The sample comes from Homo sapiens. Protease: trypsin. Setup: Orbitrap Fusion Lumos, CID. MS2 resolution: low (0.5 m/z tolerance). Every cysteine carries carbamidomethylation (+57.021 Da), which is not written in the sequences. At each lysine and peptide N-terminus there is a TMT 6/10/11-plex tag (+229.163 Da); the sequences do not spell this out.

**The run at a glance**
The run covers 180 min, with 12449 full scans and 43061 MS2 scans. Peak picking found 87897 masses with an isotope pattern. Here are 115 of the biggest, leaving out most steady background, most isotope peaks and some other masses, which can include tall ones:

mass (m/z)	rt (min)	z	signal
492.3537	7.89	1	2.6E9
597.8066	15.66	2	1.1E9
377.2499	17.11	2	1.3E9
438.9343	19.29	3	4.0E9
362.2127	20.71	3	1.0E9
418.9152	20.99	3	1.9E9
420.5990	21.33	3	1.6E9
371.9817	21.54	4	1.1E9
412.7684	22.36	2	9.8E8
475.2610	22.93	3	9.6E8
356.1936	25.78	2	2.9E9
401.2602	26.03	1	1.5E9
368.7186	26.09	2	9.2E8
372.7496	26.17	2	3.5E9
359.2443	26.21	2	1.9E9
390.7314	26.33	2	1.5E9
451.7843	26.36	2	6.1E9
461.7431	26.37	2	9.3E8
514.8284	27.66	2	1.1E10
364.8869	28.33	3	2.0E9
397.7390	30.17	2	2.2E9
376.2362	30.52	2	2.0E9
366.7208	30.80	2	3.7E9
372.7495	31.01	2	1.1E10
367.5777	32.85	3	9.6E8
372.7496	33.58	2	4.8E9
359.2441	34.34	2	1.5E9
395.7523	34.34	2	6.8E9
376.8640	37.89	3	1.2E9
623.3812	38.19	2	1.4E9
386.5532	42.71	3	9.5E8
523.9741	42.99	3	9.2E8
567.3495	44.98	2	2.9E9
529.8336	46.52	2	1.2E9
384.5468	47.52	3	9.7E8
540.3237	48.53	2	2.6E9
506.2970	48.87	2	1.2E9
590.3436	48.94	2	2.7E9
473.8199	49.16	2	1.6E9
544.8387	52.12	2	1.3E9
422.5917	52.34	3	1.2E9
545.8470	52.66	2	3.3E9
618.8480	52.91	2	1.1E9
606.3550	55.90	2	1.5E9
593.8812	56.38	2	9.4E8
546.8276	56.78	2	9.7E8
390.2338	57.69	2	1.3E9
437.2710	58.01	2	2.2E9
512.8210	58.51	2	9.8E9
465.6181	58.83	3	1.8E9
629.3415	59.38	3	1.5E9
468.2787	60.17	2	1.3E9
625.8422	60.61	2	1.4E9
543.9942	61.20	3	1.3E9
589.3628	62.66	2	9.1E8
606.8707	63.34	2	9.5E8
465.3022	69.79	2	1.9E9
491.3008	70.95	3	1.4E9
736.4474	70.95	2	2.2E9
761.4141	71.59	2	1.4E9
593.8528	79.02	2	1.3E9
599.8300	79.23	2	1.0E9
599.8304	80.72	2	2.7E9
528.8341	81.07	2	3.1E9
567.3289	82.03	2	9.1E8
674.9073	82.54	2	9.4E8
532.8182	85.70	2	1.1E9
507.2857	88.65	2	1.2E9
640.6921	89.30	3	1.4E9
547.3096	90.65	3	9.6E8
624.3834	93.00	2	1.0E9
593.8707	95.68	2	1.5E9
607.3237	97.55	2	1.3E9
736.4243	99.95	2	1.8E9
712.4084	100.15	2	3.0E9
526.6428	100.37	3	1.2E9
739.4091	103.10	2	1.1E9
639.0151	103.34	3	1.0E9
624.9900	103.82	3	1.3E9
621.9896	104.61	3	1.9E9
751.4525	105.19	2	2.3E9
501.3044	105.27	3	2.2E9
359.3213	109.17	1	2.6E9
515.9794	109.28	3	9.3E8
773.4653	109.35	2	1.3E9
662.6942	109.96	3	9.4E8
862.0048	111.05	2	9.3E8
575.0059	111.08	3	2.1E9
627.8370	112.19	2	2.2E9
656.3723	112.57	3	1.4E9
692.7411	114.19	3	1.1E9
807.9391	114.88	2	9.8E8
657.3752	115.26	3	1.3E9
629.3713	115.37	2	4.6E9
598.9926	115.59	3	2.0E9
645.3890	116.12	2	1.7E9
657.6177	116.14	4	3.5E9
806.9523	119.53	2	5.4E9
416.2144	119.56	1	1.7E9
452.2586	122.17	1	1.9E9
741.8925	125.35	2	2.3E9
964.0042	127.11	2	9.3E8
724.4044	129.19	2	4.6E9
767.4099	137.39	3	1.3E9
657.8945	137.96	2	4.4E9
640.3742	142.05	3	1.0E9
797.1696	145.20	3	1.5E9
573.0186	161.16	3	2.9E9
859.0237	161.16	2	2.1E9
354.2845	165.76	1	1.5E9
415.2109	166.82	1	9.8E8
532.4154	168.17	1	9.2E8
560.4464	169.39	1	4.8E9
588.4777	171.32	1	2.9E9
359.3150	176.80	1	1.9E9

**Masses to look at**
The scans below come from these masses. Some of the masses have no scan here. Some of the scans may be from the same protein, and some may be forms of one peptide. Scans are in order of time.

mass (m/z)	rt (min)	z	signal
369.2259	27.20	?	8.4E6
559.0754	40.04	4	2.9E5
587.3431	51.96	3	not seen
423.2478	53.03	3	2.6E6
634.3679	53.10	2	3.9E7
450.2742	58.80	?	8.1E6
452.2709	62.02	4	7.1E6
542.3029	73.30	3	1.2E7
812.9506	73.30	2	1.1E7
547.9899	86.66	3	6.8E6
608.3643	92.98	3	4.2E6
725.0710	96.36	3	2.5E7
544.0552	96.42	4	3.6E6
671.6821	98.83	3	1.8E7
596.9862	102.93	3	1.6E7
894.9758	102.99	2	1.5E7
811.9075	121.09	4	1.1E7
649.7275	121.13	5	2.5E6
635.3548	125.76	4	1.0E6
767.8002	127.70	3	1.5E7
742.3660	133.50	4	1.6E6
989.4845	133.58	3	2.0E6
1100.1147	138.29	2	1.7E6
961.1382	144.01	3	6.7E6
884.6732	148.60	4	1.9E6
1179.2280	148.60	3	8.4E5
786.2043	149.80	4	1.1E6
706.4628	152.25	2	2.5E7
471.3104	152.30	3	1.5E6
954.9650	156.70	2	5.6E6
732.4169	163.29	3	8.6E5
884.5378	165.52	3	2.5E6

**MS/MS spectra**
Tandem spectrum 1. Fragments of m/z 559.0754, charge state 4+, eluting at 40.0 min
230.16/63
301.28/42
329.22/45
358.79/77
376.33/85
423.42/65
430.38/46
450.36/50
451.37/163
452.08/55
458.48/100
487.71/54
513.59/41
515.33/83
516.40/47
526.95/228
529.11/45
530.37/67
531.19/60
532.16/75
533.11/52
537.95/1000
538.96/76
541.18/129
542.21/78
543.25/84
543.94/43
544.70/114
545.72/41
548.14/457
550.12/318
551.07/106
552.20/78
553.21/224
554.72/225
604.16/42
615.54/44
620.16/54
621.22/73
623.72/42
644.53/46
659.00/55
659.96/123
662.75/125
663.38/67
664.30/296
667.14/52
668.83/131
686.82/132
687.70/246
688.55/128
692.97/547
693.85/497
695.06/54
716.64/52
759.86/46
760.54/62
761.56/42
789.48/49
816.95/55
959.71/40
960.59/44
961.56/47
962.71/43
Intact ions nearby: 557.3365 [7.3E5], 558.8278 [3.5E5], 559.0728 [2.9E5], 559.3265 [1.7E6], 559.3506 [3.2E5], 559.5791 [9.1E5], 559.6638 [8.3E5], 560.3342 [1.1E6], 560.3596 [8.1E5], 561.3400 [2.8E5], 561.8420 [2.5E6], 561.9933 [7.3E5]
Fragment ions: -
Ranked matches: no confident match

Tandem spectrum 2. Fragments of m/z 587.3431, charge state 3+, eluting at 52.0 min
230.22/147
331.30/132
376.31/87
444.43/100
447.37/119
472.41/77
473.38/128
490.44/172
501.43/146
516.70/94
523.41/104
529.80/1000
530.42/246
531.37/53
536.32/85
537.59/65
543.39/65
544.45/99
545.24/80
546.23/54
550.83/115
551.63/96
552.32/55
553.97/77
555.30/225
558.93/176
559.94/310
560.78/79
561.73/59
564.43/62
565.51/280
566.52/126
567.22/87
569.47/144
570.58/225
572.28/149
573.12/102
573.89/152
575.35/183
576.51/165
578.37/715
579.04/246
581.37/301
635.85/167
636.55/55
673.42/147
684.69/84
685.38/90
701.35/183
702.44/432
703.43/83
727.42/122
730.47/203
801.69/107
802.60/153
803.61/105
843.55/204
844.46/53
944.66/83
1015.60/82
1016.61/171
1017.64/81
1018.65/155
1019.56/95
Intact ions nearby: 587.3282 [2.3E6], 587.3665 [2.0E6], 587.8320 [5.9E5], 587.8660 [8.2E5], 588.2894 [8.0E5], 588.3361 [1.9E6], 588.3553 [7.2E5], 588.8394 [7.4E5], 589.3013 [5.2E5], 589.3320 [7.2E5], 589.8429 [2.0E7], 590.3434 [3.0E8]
Fragment ions:
529.80	b5^2+
578.37	b6^2+
702.44	y4
581.37	parent-H2O^3+
490.44	y2
635.85	b7^2+
473.38	y2-NH3 or y8^3+
376.31	y1
703.43	y4 isotope
Ranked matches:
  INEKDPDNK	fairly confident
Source protein: Dual specificity protein kinase CLK2 (CLK2, P49760)

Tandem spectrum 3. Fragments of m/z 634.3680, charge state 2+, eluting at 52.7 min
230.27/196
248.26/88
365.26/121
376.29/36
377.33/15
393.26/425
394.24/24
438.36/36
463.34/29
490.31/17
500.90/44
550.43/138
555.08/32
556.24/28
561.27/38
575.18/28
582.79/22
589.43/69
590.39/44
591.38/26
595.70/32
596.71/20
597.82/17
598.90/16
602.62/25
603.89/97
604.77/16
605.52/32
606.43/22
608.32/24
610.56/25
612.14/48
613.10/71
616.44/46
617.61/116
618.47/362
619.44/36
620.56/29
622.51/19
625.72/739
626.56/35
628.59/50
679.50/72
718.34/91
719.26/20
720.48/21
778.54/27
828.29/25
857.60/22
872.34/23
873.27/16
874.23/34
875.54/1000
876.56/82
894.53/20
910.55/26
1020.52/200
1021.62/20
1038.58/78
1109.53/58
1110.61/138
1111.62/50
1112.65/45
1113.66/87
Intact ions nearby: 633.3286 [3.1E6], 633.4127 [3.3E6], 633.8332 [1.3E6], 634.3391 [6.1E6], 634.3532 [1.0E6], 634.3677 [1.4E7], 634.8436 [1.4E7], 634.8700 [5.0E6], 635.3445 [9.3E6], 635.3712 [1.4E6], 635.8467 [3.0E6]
Fragment ions:
875.54	y6
625.72	parent-H2O^2+
393.26	b1
550.43	y3
365.26	a1
718.34	b4
876.56	y6 isotope
679.50	y4
589.43	b3
438.36	y6^2+
376.29	y1
463.34	y2
778.54	y5
394.24	b1 isotope
857.60	y6-H2O
719.26	b4 isotope
490.31	b2
Ranked matches:
  YPVESSK	confident
Source protein: Proteasome adapter and scaffold protein ECM29 (ECPAS, Q5VYK3)

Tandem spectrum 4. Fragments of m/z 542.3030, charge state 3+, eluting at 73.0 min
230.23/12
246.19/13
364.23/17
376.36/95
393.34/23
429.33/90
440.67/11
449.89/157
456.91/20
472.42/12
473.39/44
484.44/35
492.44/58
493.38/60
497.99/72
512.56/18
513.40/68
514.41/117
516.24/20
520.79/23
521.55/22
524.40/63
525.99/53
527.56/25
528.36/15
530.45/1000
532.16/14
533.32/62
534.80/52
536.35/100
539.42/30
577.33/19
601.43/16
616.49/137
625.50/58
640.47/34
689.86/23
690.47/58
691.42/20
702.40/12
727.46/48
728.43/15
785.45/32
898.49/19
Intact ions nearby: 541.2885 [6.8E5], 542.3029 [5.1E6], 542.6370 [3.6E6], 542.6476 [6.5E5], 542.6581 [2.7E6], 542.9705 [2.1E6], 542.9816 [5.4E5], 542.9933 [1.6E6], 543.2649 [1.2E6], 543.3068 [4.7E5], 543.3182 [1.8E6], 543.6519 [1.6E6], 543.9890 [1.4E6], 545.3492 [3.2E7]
Fragment ions:
616.49	b10-H2O^2+
536.35	parent-H2O^3+
376.36	y1
513.40	y7^2+
493.38	b8^2+
625.50	b10^2+
534.80	b9-H2O^2+
727.46	y4
484.44	b8-H2O^2+
640.47	y3
785.45	b6
539.42	y2
393.34	b6^2+
Ranked matches:
  TPDGQGLSTYK	fairly confident
Source protein: Proteasome adapter and scaffold protein ECM29 (ECPAS, Q5VYK3)

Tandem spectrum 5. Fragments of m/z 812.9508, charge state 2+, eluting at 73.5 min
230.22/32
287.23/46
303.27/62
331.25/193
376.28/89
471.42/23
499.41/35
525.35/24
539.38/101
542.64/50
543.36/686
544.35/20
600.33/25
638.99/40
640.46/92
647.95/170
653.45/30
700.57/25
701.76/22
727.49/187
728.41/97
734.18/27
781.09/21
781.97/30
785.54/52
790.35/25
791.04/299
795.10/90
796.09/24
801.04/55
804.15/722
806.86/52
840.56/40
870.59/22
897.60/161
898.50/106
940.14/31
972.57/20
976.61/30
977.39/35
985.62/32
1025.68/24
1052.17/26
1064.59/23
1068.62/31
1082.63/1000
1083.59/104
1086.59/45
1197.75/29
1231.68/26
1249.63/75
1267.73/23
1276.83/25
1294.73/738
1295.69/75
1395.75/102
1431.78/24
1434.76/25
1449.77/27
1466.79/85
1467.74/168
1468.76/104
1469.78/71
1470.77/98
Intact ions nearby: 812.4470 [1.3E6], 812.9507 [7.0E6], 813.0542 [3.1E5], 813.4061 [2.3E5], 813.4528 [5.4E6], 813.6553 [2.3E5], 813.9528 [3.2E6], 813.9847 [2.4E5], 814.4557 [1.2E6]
Same neutral mass as scan 4, at another charge. The peaks in common include scan 4's b6, y1, y2, y3 and y4.
Fragment ions:
1082.63	y8
1294.73	y10
804.15	parent-H2O^2+
543.36	b3
331.25	b1
727.49	y4
647.95	y10^2+
897.60	y6
1083.59	y8 isotope
539.38	y2
640.46	y3
376.28	y1
1249.63	b10
1295.69	y10 isotope
303.27	a1
785.54	b6
1086.59	b9
840.56	y5
985.62	b8
1068.62	b9-H2O
1197.75	y9
1231.68	b10-H2O
600.33	b4
1276.83	y10-H2O
1025.68	y7
525.35	b3-H2O
1064.59	y8-H2O
870.59	a7
544.35	b3 isotope
Ranked matches:
  TPDGQGLSTYK	confident
Source protein: Proteasome adapter and scaffold protein ECM29 (ECPAS, Q5VYK3)

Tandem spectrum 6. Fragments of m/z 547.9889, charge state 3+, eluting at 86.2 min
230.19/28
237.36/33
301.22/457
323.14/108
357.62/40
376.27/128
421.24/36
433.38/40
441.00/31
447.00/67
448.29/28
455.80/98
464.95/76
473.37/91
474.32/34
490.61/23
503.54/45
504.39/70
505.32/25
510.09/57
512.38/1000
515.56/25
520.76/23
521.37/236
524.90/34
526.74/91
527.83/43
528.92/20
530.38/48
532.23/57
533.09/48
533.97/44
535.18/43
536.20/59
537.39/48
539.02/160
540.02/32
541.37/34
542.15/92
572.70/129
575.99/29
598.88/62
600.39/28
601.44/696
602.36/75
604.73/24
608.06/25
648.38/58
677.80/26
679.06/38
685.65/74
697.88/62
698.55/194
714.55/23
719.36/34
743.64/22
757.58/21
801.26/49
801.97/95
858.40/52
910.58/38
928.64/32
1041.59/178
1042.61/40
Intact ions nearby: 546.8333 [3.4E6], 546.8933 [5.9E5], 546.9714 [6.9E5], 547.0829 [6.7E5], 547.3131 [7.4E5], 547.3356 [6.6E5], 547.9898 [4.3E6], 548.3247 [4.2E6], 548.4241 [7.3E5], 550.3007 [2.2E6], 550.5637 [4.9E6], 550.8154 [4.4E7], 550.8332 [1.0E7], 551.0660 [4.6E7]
Fragment ions:
512.38	b8-H2O^2+
601.44	y3
301.22	y3^2+
521.37	b8^2+
1041.59	b8
376.27	y1
455.80	b7-H2O^2+
542.15	parent-H2O^3+
602.36	y3 isotope
504.39	y2
1042.61	b8 isotope
910.58	b7-H2O
421.24	b6^2+
928.64	b7
505.32	y2 isotope
714.55	y4
Ranked matches:
  DPALNTSLPQK	fairly confident
Source protein: Rap guanine nucleotide exchange factor 6 (RAPGEF6, Q8TEU7)

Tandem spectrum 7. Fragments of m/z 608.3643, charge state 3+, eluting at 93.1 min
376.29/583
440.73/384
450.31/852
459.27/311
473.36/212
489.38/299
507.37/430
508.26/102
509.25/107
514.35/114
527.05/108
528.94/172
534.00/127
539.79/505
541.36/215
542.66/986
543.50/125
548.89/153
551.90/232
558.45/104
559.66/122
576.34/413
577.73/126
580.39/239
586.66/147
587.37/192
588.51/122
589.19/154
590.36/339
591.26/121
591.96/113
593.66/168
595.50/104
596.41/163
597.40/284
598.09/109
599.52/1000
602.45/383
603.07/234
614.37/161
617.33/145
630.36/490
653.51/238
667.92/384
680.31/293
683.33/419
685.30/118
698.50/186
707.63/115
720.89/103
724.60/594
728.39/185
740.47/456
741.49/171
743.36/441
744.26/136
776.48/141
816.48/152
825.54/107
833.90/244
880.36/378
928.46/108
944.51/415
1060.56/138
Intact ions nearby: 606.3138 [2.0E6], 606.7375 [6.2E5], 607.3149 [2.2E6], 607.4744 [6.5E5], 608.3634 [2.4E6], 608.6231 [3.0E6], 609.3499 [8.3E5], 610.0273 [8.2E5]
Fragment ions:
599.52	y3-H2O
542.66	y7^2+
724.60	b11^2+
376.29	y1
539.79	b8^2+
740.47	b5
667.92	b10^2+
602.45	parent-H2O^3+
489.38	y2
741.49	b5 isotope
617.33	y3
514.35	b3
Ranked matches:
  GVQPEPQLQQLK	fairly confident
Source protein: VPS9 domain-containing protein 1 (VPS9D1, Q9Y2B5)

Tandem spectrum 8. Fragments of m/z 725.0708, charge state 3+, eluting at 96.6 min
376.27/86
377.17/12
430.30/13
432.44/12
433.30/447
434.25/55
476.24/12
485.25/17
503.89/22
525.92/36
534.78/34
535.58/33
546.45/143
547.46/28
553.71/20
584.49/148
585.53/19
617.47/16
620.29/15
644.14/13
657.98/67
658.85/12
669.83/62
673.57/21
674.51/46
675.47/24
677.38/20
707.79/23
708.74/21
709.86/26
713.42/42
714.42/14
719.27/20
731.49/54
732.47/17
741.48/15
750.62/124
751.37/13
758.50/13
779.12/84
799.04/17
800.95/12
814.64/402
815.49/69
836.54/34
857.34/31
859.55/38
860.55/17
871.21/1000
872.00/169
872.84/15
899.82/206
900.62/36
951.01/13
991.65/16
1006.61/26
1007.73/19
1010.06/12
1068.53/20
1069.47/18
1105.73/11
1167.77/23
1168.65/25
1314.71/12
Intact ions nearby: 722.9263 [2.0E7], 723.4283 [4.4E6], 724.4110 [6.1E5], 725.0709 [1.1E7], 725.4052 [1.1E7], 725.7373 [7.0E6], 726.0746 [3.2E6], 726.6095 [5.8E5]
Fragment ions:
871.21	b15^2+
433.30	y2
814.64	b14^2+
899.82	b16^2+
584.49	b9^2+
546.45	y3
750.62	b12^2+
376.27	y1
779.12	b13^2+
657.98	b10^2+
434.25	y2 isotope
731.49	y6
674.51	y5
859.55	y7
525.92	b8-H2O^2+
534.78	b8^2+
547.46	y3 isotope
1006.61	y8
675.47	y5 isotope
1167.77	b9
503.89	y8^2+
1068.53	b8
1007.73	y8 isotope
732.47	y6 isotope
860.55	y7 isotope
1314.71	b10
377.17	y1 isotope
1105.73	y9
Ranked matches:
  HEVSGETVVFQGGALGK	confident
Source protein: Proteasome adapter and scaffold protein ECM29 (ECPAS, Q5VYK3)

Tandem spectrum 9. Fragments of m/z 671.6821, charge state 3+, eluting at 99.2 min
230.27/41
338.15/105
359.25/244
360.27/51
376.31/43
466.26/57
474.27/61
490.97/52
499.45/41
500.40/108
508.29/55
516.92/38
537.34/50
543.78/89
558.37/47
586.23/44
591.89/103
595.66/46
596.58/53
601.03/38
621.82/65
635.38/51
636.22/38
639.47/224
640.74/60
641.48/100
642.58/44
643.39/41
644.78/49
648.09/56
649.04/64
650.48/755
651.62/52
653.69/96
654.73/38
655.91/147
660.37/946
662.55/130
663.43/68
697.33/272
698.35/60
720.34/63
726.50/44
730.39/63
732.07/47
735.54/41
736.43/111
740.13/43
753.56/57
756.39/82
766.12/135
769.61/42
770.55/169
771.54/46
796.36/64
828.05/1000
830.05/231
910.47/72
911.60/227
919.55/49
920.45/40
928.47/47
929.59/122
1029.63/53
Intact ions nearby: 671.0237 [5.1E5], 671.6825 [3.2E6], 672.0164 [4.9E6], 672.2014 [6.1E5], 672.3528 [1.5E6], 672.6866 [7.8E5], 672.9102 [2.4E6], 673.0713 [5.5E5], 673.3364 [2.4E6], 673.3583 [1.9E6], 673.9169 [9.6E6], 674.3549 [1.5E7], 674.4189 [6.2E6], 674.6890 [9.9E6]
Fragment ions: -
Ranked matches: unknown

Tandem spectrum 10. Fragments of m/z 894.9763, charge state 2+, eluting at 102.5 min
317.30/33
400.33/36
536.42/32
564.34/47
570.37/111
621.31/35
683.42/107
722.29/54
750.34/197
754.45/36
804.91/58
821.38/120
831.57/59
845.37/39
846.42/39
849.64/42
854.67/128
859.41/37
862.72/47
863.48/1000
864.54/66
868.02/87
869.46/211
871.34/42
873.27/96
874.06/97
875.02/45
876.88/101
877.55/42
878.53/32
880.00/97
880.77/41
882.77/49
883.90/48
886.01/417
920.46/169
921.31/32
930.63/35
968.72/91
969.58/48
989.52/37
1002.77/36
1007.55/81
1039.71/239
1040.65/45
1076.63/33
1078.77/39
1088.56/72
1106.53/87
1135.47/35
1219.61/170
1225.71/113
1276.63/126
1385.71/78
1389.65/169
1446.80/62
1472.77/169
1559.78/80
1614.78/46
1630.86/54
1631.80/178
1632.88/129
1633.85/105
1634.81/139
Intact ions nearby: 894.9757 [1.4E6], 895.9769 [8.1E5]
Fragment ions:
886.01	parent-H2O^2+
1039.71	y11
869.46	y9
750.34	b5
1219.61	b10
1389.65	b12
1472.77	y15
920.46	b7
1276.63	b11
821.38	b6
1225.71	y13
570.37	y6
683.42	y7
968.72	y10
1106.53	b9
1007.55	b8
1385.71	y14
1088.56	b9-H2O
1446.80	b13
722.29	a5
969.58	y10 isotope
564.34	b3
1614.78	b15
1040.65	y11 isotope
989.52	b8-H2O
400.33	y4
621.31	b4
317.30	b1
921.31	b7 isotope
536.42	a3
Ranked matches:
  SSCGEAVSVLGLGPAR	confident
Source protein: Receptor-type tyrosine-protein phosphatase H (PTPRH, Q9HD43)

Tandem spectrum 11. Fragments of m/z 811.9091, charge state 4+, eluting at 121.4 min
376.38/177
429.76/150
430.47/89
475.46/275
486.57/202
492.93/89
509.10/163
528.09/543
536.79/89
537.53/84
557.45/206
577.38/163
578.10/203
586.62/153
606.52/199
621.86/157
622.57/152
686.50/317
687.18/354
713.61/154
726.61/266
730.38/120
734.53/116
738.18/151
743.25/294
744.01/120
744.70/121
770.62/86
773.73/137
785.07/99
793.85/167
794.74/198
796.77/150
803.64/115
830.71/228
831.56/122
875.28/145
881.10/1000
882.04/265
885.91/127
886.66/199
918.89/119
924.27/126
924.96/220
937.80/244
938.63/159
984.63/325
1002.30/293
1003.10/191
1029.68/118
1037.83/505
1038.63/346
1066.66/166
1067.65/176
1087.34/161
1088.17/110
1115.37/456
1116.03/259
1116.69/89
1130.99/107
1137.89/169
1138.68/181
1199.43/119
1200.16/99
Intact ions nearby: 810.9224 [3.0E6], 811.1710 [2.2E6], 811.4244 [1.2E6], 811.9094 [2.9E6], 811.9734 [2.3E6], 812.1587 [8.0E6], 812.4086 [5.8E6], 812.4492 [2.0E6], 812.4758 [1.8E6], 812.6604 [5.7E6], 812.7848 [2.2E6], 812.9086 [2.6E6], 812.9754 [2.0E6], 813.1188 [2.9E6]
Fragment ions:
881.10	y13^2+
1037.83	y16^2+
1115.37	b17^2+
686.50	b10^2+
1002.30	y15^2+
475.46	y2
937.80	y14^2+
830.71	y12^2+
606.52	y3
376.38	y1
1137.89	y18^2+
1087.34	y17^2+
621.86	b9^2+
586.62	b8^2+
429.76	b5^2+
885.91	b14^2+
730.38	b4
734.53	y4
536.79	b7^2+
Ranked matches:
  AYHEQLTVAEITNACFEPANQMVK plus a sodium ion in place of a proton (+21.982 Da), site not determined	fairly confident
Source protein: Tubulin alpha-1C chain (TUBA1C, Q9BQE3)

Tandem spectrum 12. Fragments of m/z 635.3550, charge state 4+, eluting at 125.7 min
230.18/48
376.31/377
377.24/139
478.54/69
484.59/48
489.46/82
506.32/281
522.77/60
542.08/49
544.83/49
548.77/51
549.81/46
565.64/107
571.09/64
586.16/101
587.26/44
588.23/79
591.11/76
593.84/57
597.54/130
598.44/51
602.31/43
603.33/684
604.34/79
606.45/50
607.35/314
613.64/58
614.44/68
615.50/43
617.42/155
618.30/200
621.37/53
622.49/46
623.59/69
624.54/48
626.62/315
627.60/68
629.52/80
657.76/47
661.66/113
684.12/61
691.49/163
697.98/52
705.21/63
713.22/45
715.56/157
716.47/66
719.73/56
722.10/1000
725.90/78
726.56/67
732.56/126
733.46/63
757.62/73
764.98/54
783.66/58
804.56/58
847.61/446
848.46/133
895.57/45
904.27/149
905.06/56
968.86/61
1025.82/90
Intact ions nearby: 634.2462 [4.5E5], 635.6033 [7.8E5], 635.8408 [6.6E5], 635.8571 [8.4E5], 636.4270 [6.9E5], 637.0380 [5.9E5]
Fragment ions:
603.33	y3
847.61	b12^2+
376.31	y1
715.56	y4-NH3
904.27	b13^2+
377.24	y1 isotope
597.54	b8^2+
732.56	y4
661.66	b9^2+
1025.82	b15^2+
489.46	y2
604.34	y3 isotope
716.47	y4-NH3 isotope
733.46	y4 isotope
783.66	b11^2+
Ranked matches:
  EHPFILNLQEDQIENLK	confident
Source protein: Probable ATP-dependent RNA helicase DDX59 (DDX59, Q5T1V6)

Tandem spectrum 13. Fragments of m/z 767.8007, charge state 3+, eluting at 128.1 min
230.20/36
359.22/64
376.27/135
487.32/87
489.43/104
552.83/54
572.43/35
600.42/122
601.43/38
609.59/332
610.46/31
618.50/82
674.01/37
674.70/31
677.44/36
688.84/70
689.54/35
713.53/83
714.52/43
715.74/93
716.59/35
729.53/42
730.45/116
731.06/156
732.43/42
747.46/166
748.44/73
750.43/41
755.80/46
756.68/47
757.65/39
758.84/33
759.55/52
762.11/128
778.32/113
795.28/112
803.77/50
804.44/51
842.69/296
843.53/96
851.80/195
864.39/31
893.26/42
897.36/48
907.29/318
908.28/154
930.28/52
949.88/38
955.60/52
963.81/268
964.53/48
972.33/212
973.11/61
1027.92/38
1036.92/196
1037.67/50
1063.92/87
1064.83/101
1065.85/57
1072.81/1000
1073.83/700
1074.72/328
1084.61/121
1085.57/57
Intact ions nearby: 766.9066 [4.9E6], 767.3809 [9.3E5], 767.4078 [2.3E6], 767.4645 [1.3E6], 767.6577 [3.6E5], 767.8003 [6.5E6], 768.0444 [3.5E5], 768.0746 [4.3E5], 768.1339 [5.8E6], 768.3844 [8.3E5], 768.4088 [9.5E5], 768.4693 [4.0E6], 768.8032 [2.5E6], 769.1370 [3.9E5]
Fragment ions:
609.59	y6^2+
907.29	b11^2+
842.69	b10^2+ or y10-H2O^2+
972.33	y12^2+
851.80	y10^2+
747.46	y4
376.27	y1
762.11	parent-H2O^3+
1084.61	b7
730.45	y4-NH3 or y8^2+
778.32	b9^2+
795.28	y9^2+
489.43	y2
487.32	b2
713.53	b4
618.50	y3
748.44	y4 isotope
359.22	b1
1085.57	b7 isotope
955.60	b6
714.52	b4 isotope
729.53	y4-H2O
674.01	y7^2+
572.43	a3
Ranked matches:
  EQIIELELKEEIK	confident
Source protein: Stalled ribosome sensor GCN1 (GCN1, Q92616)

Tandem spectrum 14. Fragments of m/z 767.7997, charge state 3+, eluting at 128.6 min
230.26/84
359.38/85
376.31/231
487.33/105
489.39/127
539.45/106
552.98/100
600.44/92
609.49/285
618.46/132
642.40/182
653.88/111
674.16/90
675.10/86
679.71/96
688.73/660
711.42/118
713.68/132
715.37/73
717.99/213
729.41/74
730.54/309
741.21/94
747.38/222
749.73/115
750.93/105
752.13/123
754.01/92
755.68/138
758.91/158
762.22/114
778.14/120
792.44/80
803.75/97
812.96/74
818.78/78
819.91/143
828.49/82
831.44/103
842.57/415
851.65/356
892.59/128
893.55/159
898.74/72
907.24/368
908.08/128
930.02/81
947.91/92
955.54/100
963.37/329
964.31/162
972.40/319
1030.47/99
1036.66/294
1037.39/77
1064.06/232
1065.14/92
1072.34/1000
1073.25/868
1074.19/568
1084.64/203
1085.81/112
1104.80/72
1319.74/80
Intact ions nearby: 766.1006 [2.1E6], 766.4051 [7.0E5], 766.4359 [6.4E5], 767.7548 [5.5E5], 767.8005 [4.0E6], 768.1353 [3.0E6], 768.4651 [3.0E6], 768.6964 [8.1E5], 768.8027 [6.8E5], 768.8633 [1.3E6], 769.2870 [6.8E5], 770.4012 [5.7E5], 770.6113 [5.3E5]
Same precursor as scan 13. The peaks in common include that scan's y1, y2, y3, y4, y6^2+, y7^2+, y10^2+ and y12^2+.
Fragment ions:
842.57	b5 or b10^2+
907.24	b11^2+
851.65	y10^2+
963.37	b12^2+ or y12-H2O^2+
972.40	y12^2+
730.54	y8^2+
609.49	y6^2+
376.31	y1
747.38	y4
1084.64	b7
618.46	y3
489.39	y2
778.14	b9^2+
762.22	parent-H2O^3+
1085.81	b7 isotope
487.33	b2
552.98	y5^2+
955.54	b6
600.44	b3 or y3-H2O
674.16	y7^2+
359.38	b1 or y1-NH3
729.41	y4-H2O
1104.80	y5
Ranked matches:
  EQIIELELKEEIK	confident
Source protein: Stalled ribosome sensor GCN1 (GCN1, Q92616)

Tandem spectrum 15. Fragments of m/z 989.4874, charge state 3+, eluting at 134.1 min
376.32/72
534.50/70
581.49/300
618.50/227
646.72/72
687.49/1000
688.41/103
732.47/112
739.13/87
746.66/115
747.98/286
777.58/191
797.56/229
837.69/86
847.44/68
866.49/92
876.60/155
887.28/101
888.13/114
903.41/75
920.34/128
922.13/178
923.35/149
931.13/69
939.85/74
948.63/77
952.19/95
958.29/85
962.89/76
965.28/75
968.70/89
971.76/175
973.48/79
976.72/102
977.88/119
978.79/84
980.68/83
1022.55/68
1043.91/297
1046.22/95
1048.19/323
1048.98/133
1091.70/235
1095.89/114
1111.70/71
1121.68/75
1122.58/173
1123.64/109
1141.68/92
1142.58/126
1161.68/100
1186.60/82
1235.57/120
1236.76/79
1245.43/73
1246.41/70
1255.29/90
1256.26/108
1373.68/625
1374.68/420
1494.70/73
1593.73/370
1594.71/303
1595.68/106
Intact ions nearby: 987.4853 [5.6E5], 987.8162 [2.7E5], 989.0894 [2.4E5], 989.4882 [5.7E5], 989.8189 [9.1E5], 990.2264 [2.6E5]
Fragment ions:
687.49	y11^2+
1373.68	y11
1374.68	y11 isotope
1593.73	b12
1594.71	b12 isotope
581.49	y9^2+
747.98	b11^2+
797.56	b12^2+
618.50	b8^2+
777.58	y5
971.76	b16-H2O^2+
1122.58	b7
876.60	y6
1235.57	b8
1095.89	b18^2+
732.47	b4
1123.64	b7 isotope
1161.68	y9
1046.22	b17^2+
952.19	b15^2+
866.49	y15^2+
739.13	b11-H2O^2+
980.68	b16^2+
903.41	b14^2+
1494.70	b11
1245.43	b21^2+
376.32	y1
534.50	y3
847.44	b5
Ranked matches:
  CWGVDFQLGSDVPDPGMVNEGTK	confident
Source protein: Disintegrin and metalloproteinase domain-containing protein 9 (ADAM9, Q13443)

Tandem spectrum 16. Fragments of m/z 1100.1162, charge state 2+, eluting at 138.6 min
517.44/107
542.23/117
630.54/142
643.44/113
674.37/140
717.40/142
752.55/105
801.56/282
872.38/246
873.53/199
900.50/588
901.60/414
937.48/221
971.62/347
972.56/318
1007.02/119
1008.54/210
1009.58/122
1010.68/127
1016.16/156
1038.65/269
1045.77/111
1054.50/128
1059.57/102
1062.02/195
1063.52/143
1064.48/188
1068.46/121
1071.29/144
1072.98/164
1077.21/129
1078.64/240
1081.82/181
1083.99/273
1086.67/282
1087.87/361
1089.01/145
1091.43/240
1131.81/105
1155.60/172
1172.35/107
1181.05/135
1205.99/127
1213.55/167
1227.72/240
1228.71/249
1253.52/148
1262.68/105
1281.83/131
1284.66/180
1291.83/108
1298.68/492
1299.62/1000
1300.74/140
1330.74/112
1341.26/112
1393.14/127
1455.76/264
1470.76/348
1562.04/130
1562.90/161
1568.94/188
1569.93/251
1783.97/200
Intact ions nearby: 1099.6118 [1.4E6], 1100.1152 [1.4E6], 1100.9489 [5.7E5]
Fragment ions:
1299.62	b10
900.50	y6
1298.68	y10
1091.43	parent-H2O^2+
1227.72	y9
1783.97	y15
1568.94	y13-NH3 or a13
1300.74	b10 isotope
1281.83	b10-H2O or y10-NH3
517.44	b2
752.55	b5-H2O
Ranked matches:
  WTPVGMADLVAPEQVK	leaning
Source protein: Cyclin-G-associated kinase (GAK, O14976), if the peptide is right

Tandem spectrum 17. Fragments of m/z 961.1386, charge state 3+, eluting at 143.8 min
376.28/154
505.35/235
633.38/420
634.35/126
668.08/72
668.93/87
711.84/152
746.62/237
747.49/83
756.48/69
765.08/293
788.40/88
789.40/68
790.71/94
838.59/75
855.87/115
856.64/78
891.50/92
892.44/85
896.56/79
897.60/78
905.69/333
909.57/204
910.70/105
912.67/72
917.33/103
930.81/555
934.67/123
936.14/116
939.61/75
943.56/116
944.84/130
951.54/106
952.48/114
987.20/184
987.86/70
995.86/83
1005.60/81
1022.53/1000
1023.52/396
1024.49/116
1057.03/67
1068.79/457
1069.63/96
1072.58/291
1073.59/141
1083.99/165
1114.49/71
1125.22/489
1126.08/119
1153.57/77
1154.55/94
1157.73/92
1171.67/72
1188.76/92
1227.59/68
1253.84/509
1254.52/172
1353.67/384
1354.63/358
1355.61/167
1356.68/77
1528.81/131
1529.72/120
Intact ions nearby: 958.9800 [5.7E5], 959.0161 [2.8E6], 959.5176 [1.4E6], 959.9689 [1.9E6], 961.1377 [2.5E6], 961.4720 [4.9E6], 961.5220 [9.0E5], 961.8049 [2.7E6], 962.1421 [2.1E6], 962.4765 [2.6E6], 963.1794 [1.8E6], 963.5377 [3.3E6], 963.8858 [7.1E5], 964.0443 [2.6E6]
Fragment ions:
1022.53	b7
930.81	y13^2+
1253.84	b19^2+
1125.22	b17^2+
1068.79	b16^2+
633.38	y3
1023.52	b7 isotope
1353.67	b10
1354.63	b10 isotope
905.69	b14^2+
765.08	y10^2+
1072.58	y6
746.62	y4
505.35	y2
909.57	y5
987.20	b15^2+ or y14-H2O^2+
376.28	y1
1073.59	y6 isotope
1528.81	y10
1529.72	y10 isotope
855.87	b13^2+
910.70	y5 isotope
790.71	b12^2+
1154.55	y7-NH3
891.50	b6 or y5-H2O
995.86	y14^2+
747.49	y4 isotope
896.56	b14-H2O^2+
1153.57	y7-H2O
838.59	y11^2+
1171.67	y7
Ranked matches:
  ESTSEQMPSFPEMVYYIQEK	confident
Source protein: Proteasome adapter and scaffold protein ECM29 (ECPAS, Q5VYK3)

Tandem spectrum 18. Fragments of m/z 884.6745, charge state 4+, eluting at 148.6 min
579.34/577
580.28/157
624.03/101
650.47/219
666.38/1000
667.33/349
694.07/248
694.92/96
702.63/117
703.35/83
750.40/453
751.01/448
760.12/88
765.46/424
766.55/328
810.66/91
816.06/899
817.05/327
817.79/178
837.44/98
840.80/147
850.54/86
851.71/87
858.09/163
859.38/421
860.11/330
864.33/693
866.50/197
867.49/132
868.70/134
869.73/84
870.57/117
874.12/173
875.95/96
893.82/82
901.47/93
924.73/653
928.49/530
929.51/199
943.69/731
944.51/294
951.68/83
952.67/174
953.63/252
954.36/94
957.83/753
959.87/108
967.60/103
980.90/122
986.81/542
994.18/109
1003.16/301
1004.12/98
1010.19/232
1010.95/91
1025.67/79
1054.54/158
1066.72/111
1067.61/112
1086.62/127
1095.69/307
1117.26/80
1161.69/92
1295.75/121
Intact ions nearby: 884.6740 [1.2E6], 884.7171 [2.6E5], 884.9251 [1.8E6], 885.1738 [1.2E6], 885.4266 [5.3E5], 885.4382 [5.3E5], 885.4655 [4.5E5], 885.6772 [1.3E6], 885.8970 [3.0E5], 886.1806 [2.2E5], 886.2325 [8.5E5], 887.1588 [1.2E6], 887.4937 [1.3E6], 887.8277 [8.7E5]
Fragment ions:
666.38	y6
943.69	b16-H2O^2+
579.34	y5
928.49	y8
765.46	y7
667.33	y6 isotope
1095.69	b19^2+
1003.16	b17^2+
953.63	y18^2+
1010.19	y19^2+
929.51	y8 isotope
866.50	y16^2+
952.67	b16^2+
580.28	y5 isotope
1086.62	y10
1066.72	y20^2+
994.18	b17-H2O^2+
Ranked matches:
  AMTPEQEETASLLSSVTQGMESAYVSPSGYR	fairly confident
Source protein: Rab GTPase-binding effector protein 1 (RABEP1, Q15276)

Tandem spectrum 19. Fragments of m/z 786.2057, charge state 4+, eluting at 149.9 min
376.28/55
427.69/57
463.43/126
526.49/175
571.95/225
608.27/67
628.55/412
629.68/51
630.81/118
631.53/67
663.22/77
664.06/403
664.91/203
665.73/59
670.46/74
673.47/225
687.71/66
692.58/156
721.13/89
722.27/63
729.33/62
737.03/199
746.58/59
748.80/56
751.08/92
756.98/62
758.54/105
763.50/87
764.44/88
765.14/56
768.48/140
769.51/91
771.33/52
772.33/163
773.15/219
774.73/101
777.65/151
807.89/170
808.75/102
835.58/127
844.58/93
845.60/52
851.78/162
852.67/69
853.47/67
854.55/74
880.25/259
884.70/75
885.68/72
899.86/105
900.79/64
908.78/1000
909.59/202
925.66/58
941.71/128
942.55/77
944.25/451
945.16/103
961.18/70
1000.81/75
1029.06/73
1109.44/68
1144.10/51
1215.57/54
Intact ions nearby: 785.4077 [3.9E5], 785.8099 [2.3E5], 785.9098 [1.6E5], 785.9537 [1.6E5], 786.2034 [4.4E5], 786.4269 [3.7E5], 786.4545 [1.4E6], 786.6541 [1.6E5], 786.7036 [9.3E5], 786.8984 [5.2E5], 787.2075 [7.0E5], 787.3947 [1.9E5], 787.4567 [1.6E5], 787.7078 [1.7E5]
Fragment ions:
908.78	y17^2+
944.25	y18^2+
628.55	b10^2+
664.06	b11^2+
880.25	y16^2+
571.95	b9^2+
737.03	y12^2+
807.89	y14^2+
851.78	y15^2+
692.58	b12^2+
768.48	y5-NH3
941.71	b18^2+
835.58	b16^2+
463.43	b7^2+
630.81	y10^2+
721.13	b13^2+
764.44	b14^2+
1000.81	y19^2+
670.46	b4
854.55	b6
1029.06	y20^2+
925.66	b7
Ranked matches:
  QALQLAACGLAGGSAAVLFSAVAVGKPR	confident
Source protein: Serine/threonine-protein phosphatase PGAM5, mitochondrial (PGAM5, Q96HS1)

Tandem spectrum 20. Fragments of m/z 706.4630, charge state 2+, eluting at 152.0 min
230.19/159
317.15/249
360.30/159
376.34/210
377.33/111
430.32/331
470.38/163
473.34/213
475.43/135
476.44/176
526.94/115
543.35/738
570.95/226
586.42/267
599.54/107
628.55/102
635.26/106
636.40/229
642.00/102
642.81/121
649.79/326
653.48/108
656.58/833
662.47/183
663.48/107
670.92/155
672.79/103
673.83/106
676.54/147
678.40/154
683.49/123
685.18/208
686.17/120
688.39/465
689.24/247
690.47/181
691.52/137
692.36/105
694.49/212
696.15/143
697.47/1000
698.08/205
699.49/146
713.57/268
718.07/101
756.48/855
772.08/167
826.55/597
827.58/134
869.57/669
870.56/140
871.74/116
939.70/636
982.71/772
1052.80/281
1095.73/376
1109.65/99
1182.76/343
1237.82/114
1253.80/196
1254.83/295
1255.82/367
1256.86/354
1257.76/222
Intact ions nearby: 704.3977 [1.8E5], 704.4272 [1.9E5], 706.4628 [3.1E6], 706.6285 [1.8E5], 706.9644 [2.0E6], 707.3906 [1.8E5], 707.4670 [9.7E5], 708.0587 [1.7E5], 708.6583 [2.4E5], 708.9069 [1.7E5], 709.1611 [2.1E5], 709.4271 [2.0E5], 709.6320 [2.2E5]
Fragment ions:
697.47	parent-H2O^2+
756.48	y8
656.58	b4
982.71	y10
543.35	b3
869.57	y9
939.70	b7
826.55	b6
1095.73	y11
430.32	b2
1052.80	b8
713.57	b5
586.42	y6
317.15	b1
473.34	y5
360.30	y4
699.49	y7
870.56	y9 isotope
827.58	b6 isotope
1237.82	b11
628.55	a4
1109.65	b9
Ranked matches:
  SILLGLLLGAGR	confident
Source protein: Protoporphyrinogen oxidase (PPOX, P50336)

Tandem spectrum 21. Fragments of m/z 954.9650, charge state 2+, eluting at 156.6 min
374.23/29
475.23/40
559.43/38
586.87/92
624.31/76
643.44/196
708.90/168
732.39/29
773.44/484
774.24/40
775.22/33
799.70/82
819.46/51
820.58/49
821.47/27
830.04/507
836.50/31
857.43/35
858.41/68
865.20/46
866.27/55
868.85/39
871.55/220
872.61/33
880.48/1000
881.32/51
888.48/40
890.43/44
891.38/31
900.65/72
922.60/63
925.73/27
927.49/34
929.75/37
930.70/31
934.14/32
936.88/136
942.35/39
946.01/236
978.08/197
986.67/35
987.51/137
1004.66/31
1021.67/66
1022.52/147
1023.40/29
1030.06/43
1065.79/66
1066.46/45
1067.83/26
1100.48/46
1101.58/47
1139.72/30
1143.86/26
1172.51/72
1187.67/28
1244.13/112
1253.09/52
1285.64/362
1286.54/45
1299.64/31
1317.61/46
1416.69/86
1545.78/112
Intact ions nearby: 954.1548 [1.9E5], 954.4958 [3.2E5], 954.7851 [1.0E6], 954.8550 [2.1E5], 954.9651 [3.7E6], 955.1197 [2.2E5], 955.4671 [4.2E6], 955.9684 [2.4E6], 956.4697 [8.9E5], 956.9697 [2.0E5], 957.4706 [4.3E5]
Fragment ions:
1285.64	b10
946.01	parent-H2O^2+
871.55	b6-NH3
643.44	b4-NH3
987.51	b7
1545.78	b12
1416.69	b11
624.31	y5
1172.51	b9
1021.67	y9
922.60	y8
1101.58	b8
1286.54	b10 isotope
888.48	b6
475.23	y4-H2O
872.61	b6-NH3 isotope
Ranked matches:
  NN[Deamidated]SNDIVNAIMELTM	tentative
  NNSN[Deamidated]DIVNAIMELTM	doubtful
  N[Deamidated]NSNDIVNAIMELTM	doubtful
The site of the modification is ambiguous.
Source protein: Nascent polypeptide-associated complex subunit alpha (NACA, Q13765)

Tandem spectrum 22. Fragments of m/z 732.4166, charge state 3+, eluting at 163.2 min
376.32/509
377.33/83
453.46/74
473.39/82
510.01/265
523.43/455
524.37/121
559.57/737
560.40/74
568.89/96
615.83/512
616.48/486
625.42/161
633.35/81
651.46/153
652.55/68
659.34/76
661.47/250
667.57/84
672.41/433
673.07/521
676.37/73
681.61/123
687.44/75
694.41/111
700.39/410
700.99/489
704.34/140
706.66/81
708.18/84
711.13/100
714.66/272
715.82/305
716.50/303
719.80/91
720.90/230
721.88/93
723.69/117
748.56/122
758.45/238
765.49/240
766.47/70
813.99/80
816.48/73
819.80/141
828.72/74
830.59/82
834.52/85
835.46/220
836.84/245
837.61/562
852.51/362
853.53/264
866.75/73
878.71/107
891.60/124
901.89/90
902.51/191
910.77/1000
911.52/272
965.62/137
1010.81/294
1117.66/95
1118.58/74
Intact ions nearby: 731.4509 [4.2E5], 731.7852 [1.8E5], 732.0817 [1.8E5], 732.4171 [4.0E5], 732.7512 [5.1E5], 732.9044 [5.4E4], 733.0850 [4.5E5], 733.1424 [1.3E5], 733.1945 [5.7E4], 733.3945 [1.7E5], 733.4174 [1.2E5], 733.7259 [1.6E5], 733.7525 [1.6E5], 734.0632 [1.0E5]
Fragment ions:
910.77	b14^2+
559.57	b8^2+
615.83	b9^2+
376.32	y1
523.43	y2
672.41	b10^2+
852.51	y5
715.82	b11^2+
510.01	b7^2+
836.84	b13^2+
765.49	y4
835.46	y5-NH3
651.46	y3
965.62	y6
681.61	y10^2+
524.37	y2 isotope
1117.66	b8
834.52	b5 or y5-H2O
377.33	y1 isotope
633.35	y3-H2O
687.44	b4-H2O
1118.58	b8 isotope
453.46	b6^2+
816.48	b5-H2O
766.47	y4 isotope
652.55	y3 isotope
Ranked matches:
  CALMEALVLISNQFK	confident
Source protein: Exportin-5 (XPO5, Q9HAV4)

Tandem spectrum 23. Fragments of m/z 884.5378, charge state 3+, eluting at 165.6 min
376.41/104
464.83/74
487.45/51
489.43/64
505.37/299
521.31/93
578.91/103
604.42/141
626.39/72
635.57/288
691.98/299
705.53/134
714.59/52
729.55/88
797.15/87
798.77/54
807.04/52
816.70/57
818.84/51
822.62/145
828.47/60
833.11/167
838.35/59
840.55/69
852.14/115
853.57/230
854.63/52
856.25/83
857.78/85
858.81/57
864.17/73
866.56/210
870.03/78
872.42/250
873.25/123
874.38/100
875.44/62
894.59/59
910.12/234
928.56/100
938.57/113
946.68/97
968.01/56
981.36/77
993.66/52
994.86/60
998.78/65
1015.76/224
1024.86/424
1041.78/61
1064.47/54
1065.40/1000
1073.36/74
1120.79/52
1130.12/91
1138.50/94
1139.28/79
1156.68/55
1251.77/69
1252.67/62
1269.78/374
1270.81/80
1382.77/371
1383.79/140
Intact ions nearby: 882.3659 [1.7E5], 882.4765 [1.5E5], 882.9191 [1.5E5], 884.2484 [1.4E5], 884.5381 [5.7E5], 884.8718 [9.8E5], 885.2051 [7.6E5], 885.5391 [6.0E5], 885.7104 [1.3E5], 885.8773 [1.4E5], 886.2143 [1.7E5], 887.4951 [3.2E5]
Fragment ions:
1065.40	b18-H2O^2+
1024.86	b17^2+
1269.78	y9 or b10
1382.77	b11 or y10
691.98	y10^2+ or b11^2+
505.37	y2
635.57	b10^2+ or y9^2+
910.12	b15^2+
853.57	b14^2+ or y13-H2O^2+
1015.76	b17-H2O^2+
604.42	y3
705.53	y4
376.41	y1
578.91	b9^2+
928.56	b7
946.68	y6
729.55	b5
797.15	b13^2+ or y12-H2O^2+
840.55	b6-NH3
1156.68	b9
487.45	y2-H2O
Ranked matches:
  GDTLLQALDLLPLLIQTVEK	confident
Source protein: Stalled ribosome sensor GCN1 (GCN1, Q92616)

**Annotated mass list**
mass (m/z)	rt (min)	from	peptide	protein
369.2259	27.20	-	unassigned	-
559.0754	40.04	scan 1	unassigned	-
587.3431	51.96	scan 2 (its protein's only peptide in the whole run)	INEKDPDNK	CLK2 (rests on one peptide)
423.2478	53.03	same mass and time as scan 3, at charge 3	YPVESSK	ECPAS
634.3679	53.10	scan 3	YPVESSK	ECPAS
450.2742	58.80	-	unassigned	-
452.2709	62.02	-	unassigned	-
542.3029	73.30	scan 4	TPDGQGLSTYK	ECPAS
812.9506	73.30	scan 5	TPDGQGLSTYK	ECPAS
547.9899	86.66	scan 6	DPALNTSLPQK	RAPGEF6
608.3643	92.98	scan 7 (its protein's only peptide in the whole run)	GVQPEPQLQQLK	VPS9D1 (rests on one peptide)
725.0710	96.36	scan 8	HEVSGETVVFQGGALGK	ECPAS
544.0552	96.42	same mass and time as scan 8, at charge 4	HEVSGETVVFQGGALGK	ECPAS
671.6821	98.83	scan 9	unassigned	-
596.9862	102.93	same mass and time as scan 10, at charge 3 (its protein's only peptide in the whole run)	SSCGEAVSVLGLGPAR	PTPRH (rests on one peptide)
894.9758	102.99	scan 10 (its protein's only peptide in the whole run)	SSCGEAVSVLGLGPAR	PTPRH (rests on one peptide)
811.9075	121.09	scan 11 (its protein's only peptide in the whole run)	AYHEQLTVAEITNACFEPANQMVK, carrying a sodium ion in place of a proton (+21.982 Da) at an undetermined site	TUBA1C (rests on one peptide)
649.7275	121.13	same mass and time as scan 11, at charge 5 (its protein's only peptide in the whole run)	AYHEQLTVAEITNACFEPANQMVK + a sodium ion in place of a proton (+21.982 Da) (site open)	TUBA1C (rests on one peptide)
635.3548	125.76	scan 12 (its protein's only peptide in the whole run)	EHPFILNLQEDQIENLK	DDX59 (rests on one peptide)
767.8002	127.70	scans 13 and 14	EQIIELELKEEIK	GCN1
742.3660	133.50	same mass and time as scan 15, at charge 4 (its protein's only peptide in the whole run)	CWGVDFQLGSDVPDPGMVNEGTK	ADAM9 (rests on one peptide)
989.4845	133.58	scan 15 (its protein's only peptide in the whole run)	CWGVDFQLGSDVPDPGMVNEGTK	ADAM9 (rests on one peptide)
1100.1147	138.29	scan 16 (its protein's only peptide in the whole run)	WTPVGMADLVAPEQVK (uncertain)	GAK, if the peptide is right (rests on one peptide)
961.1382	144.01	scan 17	ESTSEQMPSFPEMVYYIQEK	ECPAS
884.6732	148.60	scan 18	AMTPEQEETASLLSSVTQGMESAYVSPSGYR	RABEP1
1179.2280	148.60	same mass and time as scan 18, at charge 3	AMTPEQEETASLLSSVTQGMESAYVSPSGYR	RABEP1
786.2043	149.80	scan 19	QALQLAACGLAGGSAAVLFSAVAVGKPR	PGAM5
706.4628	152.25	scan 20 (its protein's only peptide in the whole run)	SILLGLLLGAGR	PPOX (rests on one peptide)
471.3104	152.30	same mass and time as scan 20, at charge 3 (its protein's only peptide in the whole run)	SILLGLLLGAGR	PPOX (rests on one peptide)
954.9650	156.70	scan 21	NN[Deamidated]SNDIVNAIMELTM (site uncertain)	NACA
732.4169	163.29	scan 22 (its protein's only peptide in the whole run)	CALMEALVLISNQFK	XPO5 (rests on one peptide)
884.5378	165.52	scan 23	GDTLLQALDLLPLLIQTVEK	GCN1

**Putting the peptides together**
- Scans 3, 4, 5, 8 and 17: 4 peptides of Proteasome adapter and scaffold protein ECM29 (ECPAS, Q5VYK3). These scans cover residues 150-156, 548-567 and 1040-1067 of its 1845 residues.
- Scans 13, 14 and 23: 2 peptides of Stalled ribosome sensor GCN1 (GCN1, Q92616). These scans cover residues 456-475 and 803-815 of its 2671 residues.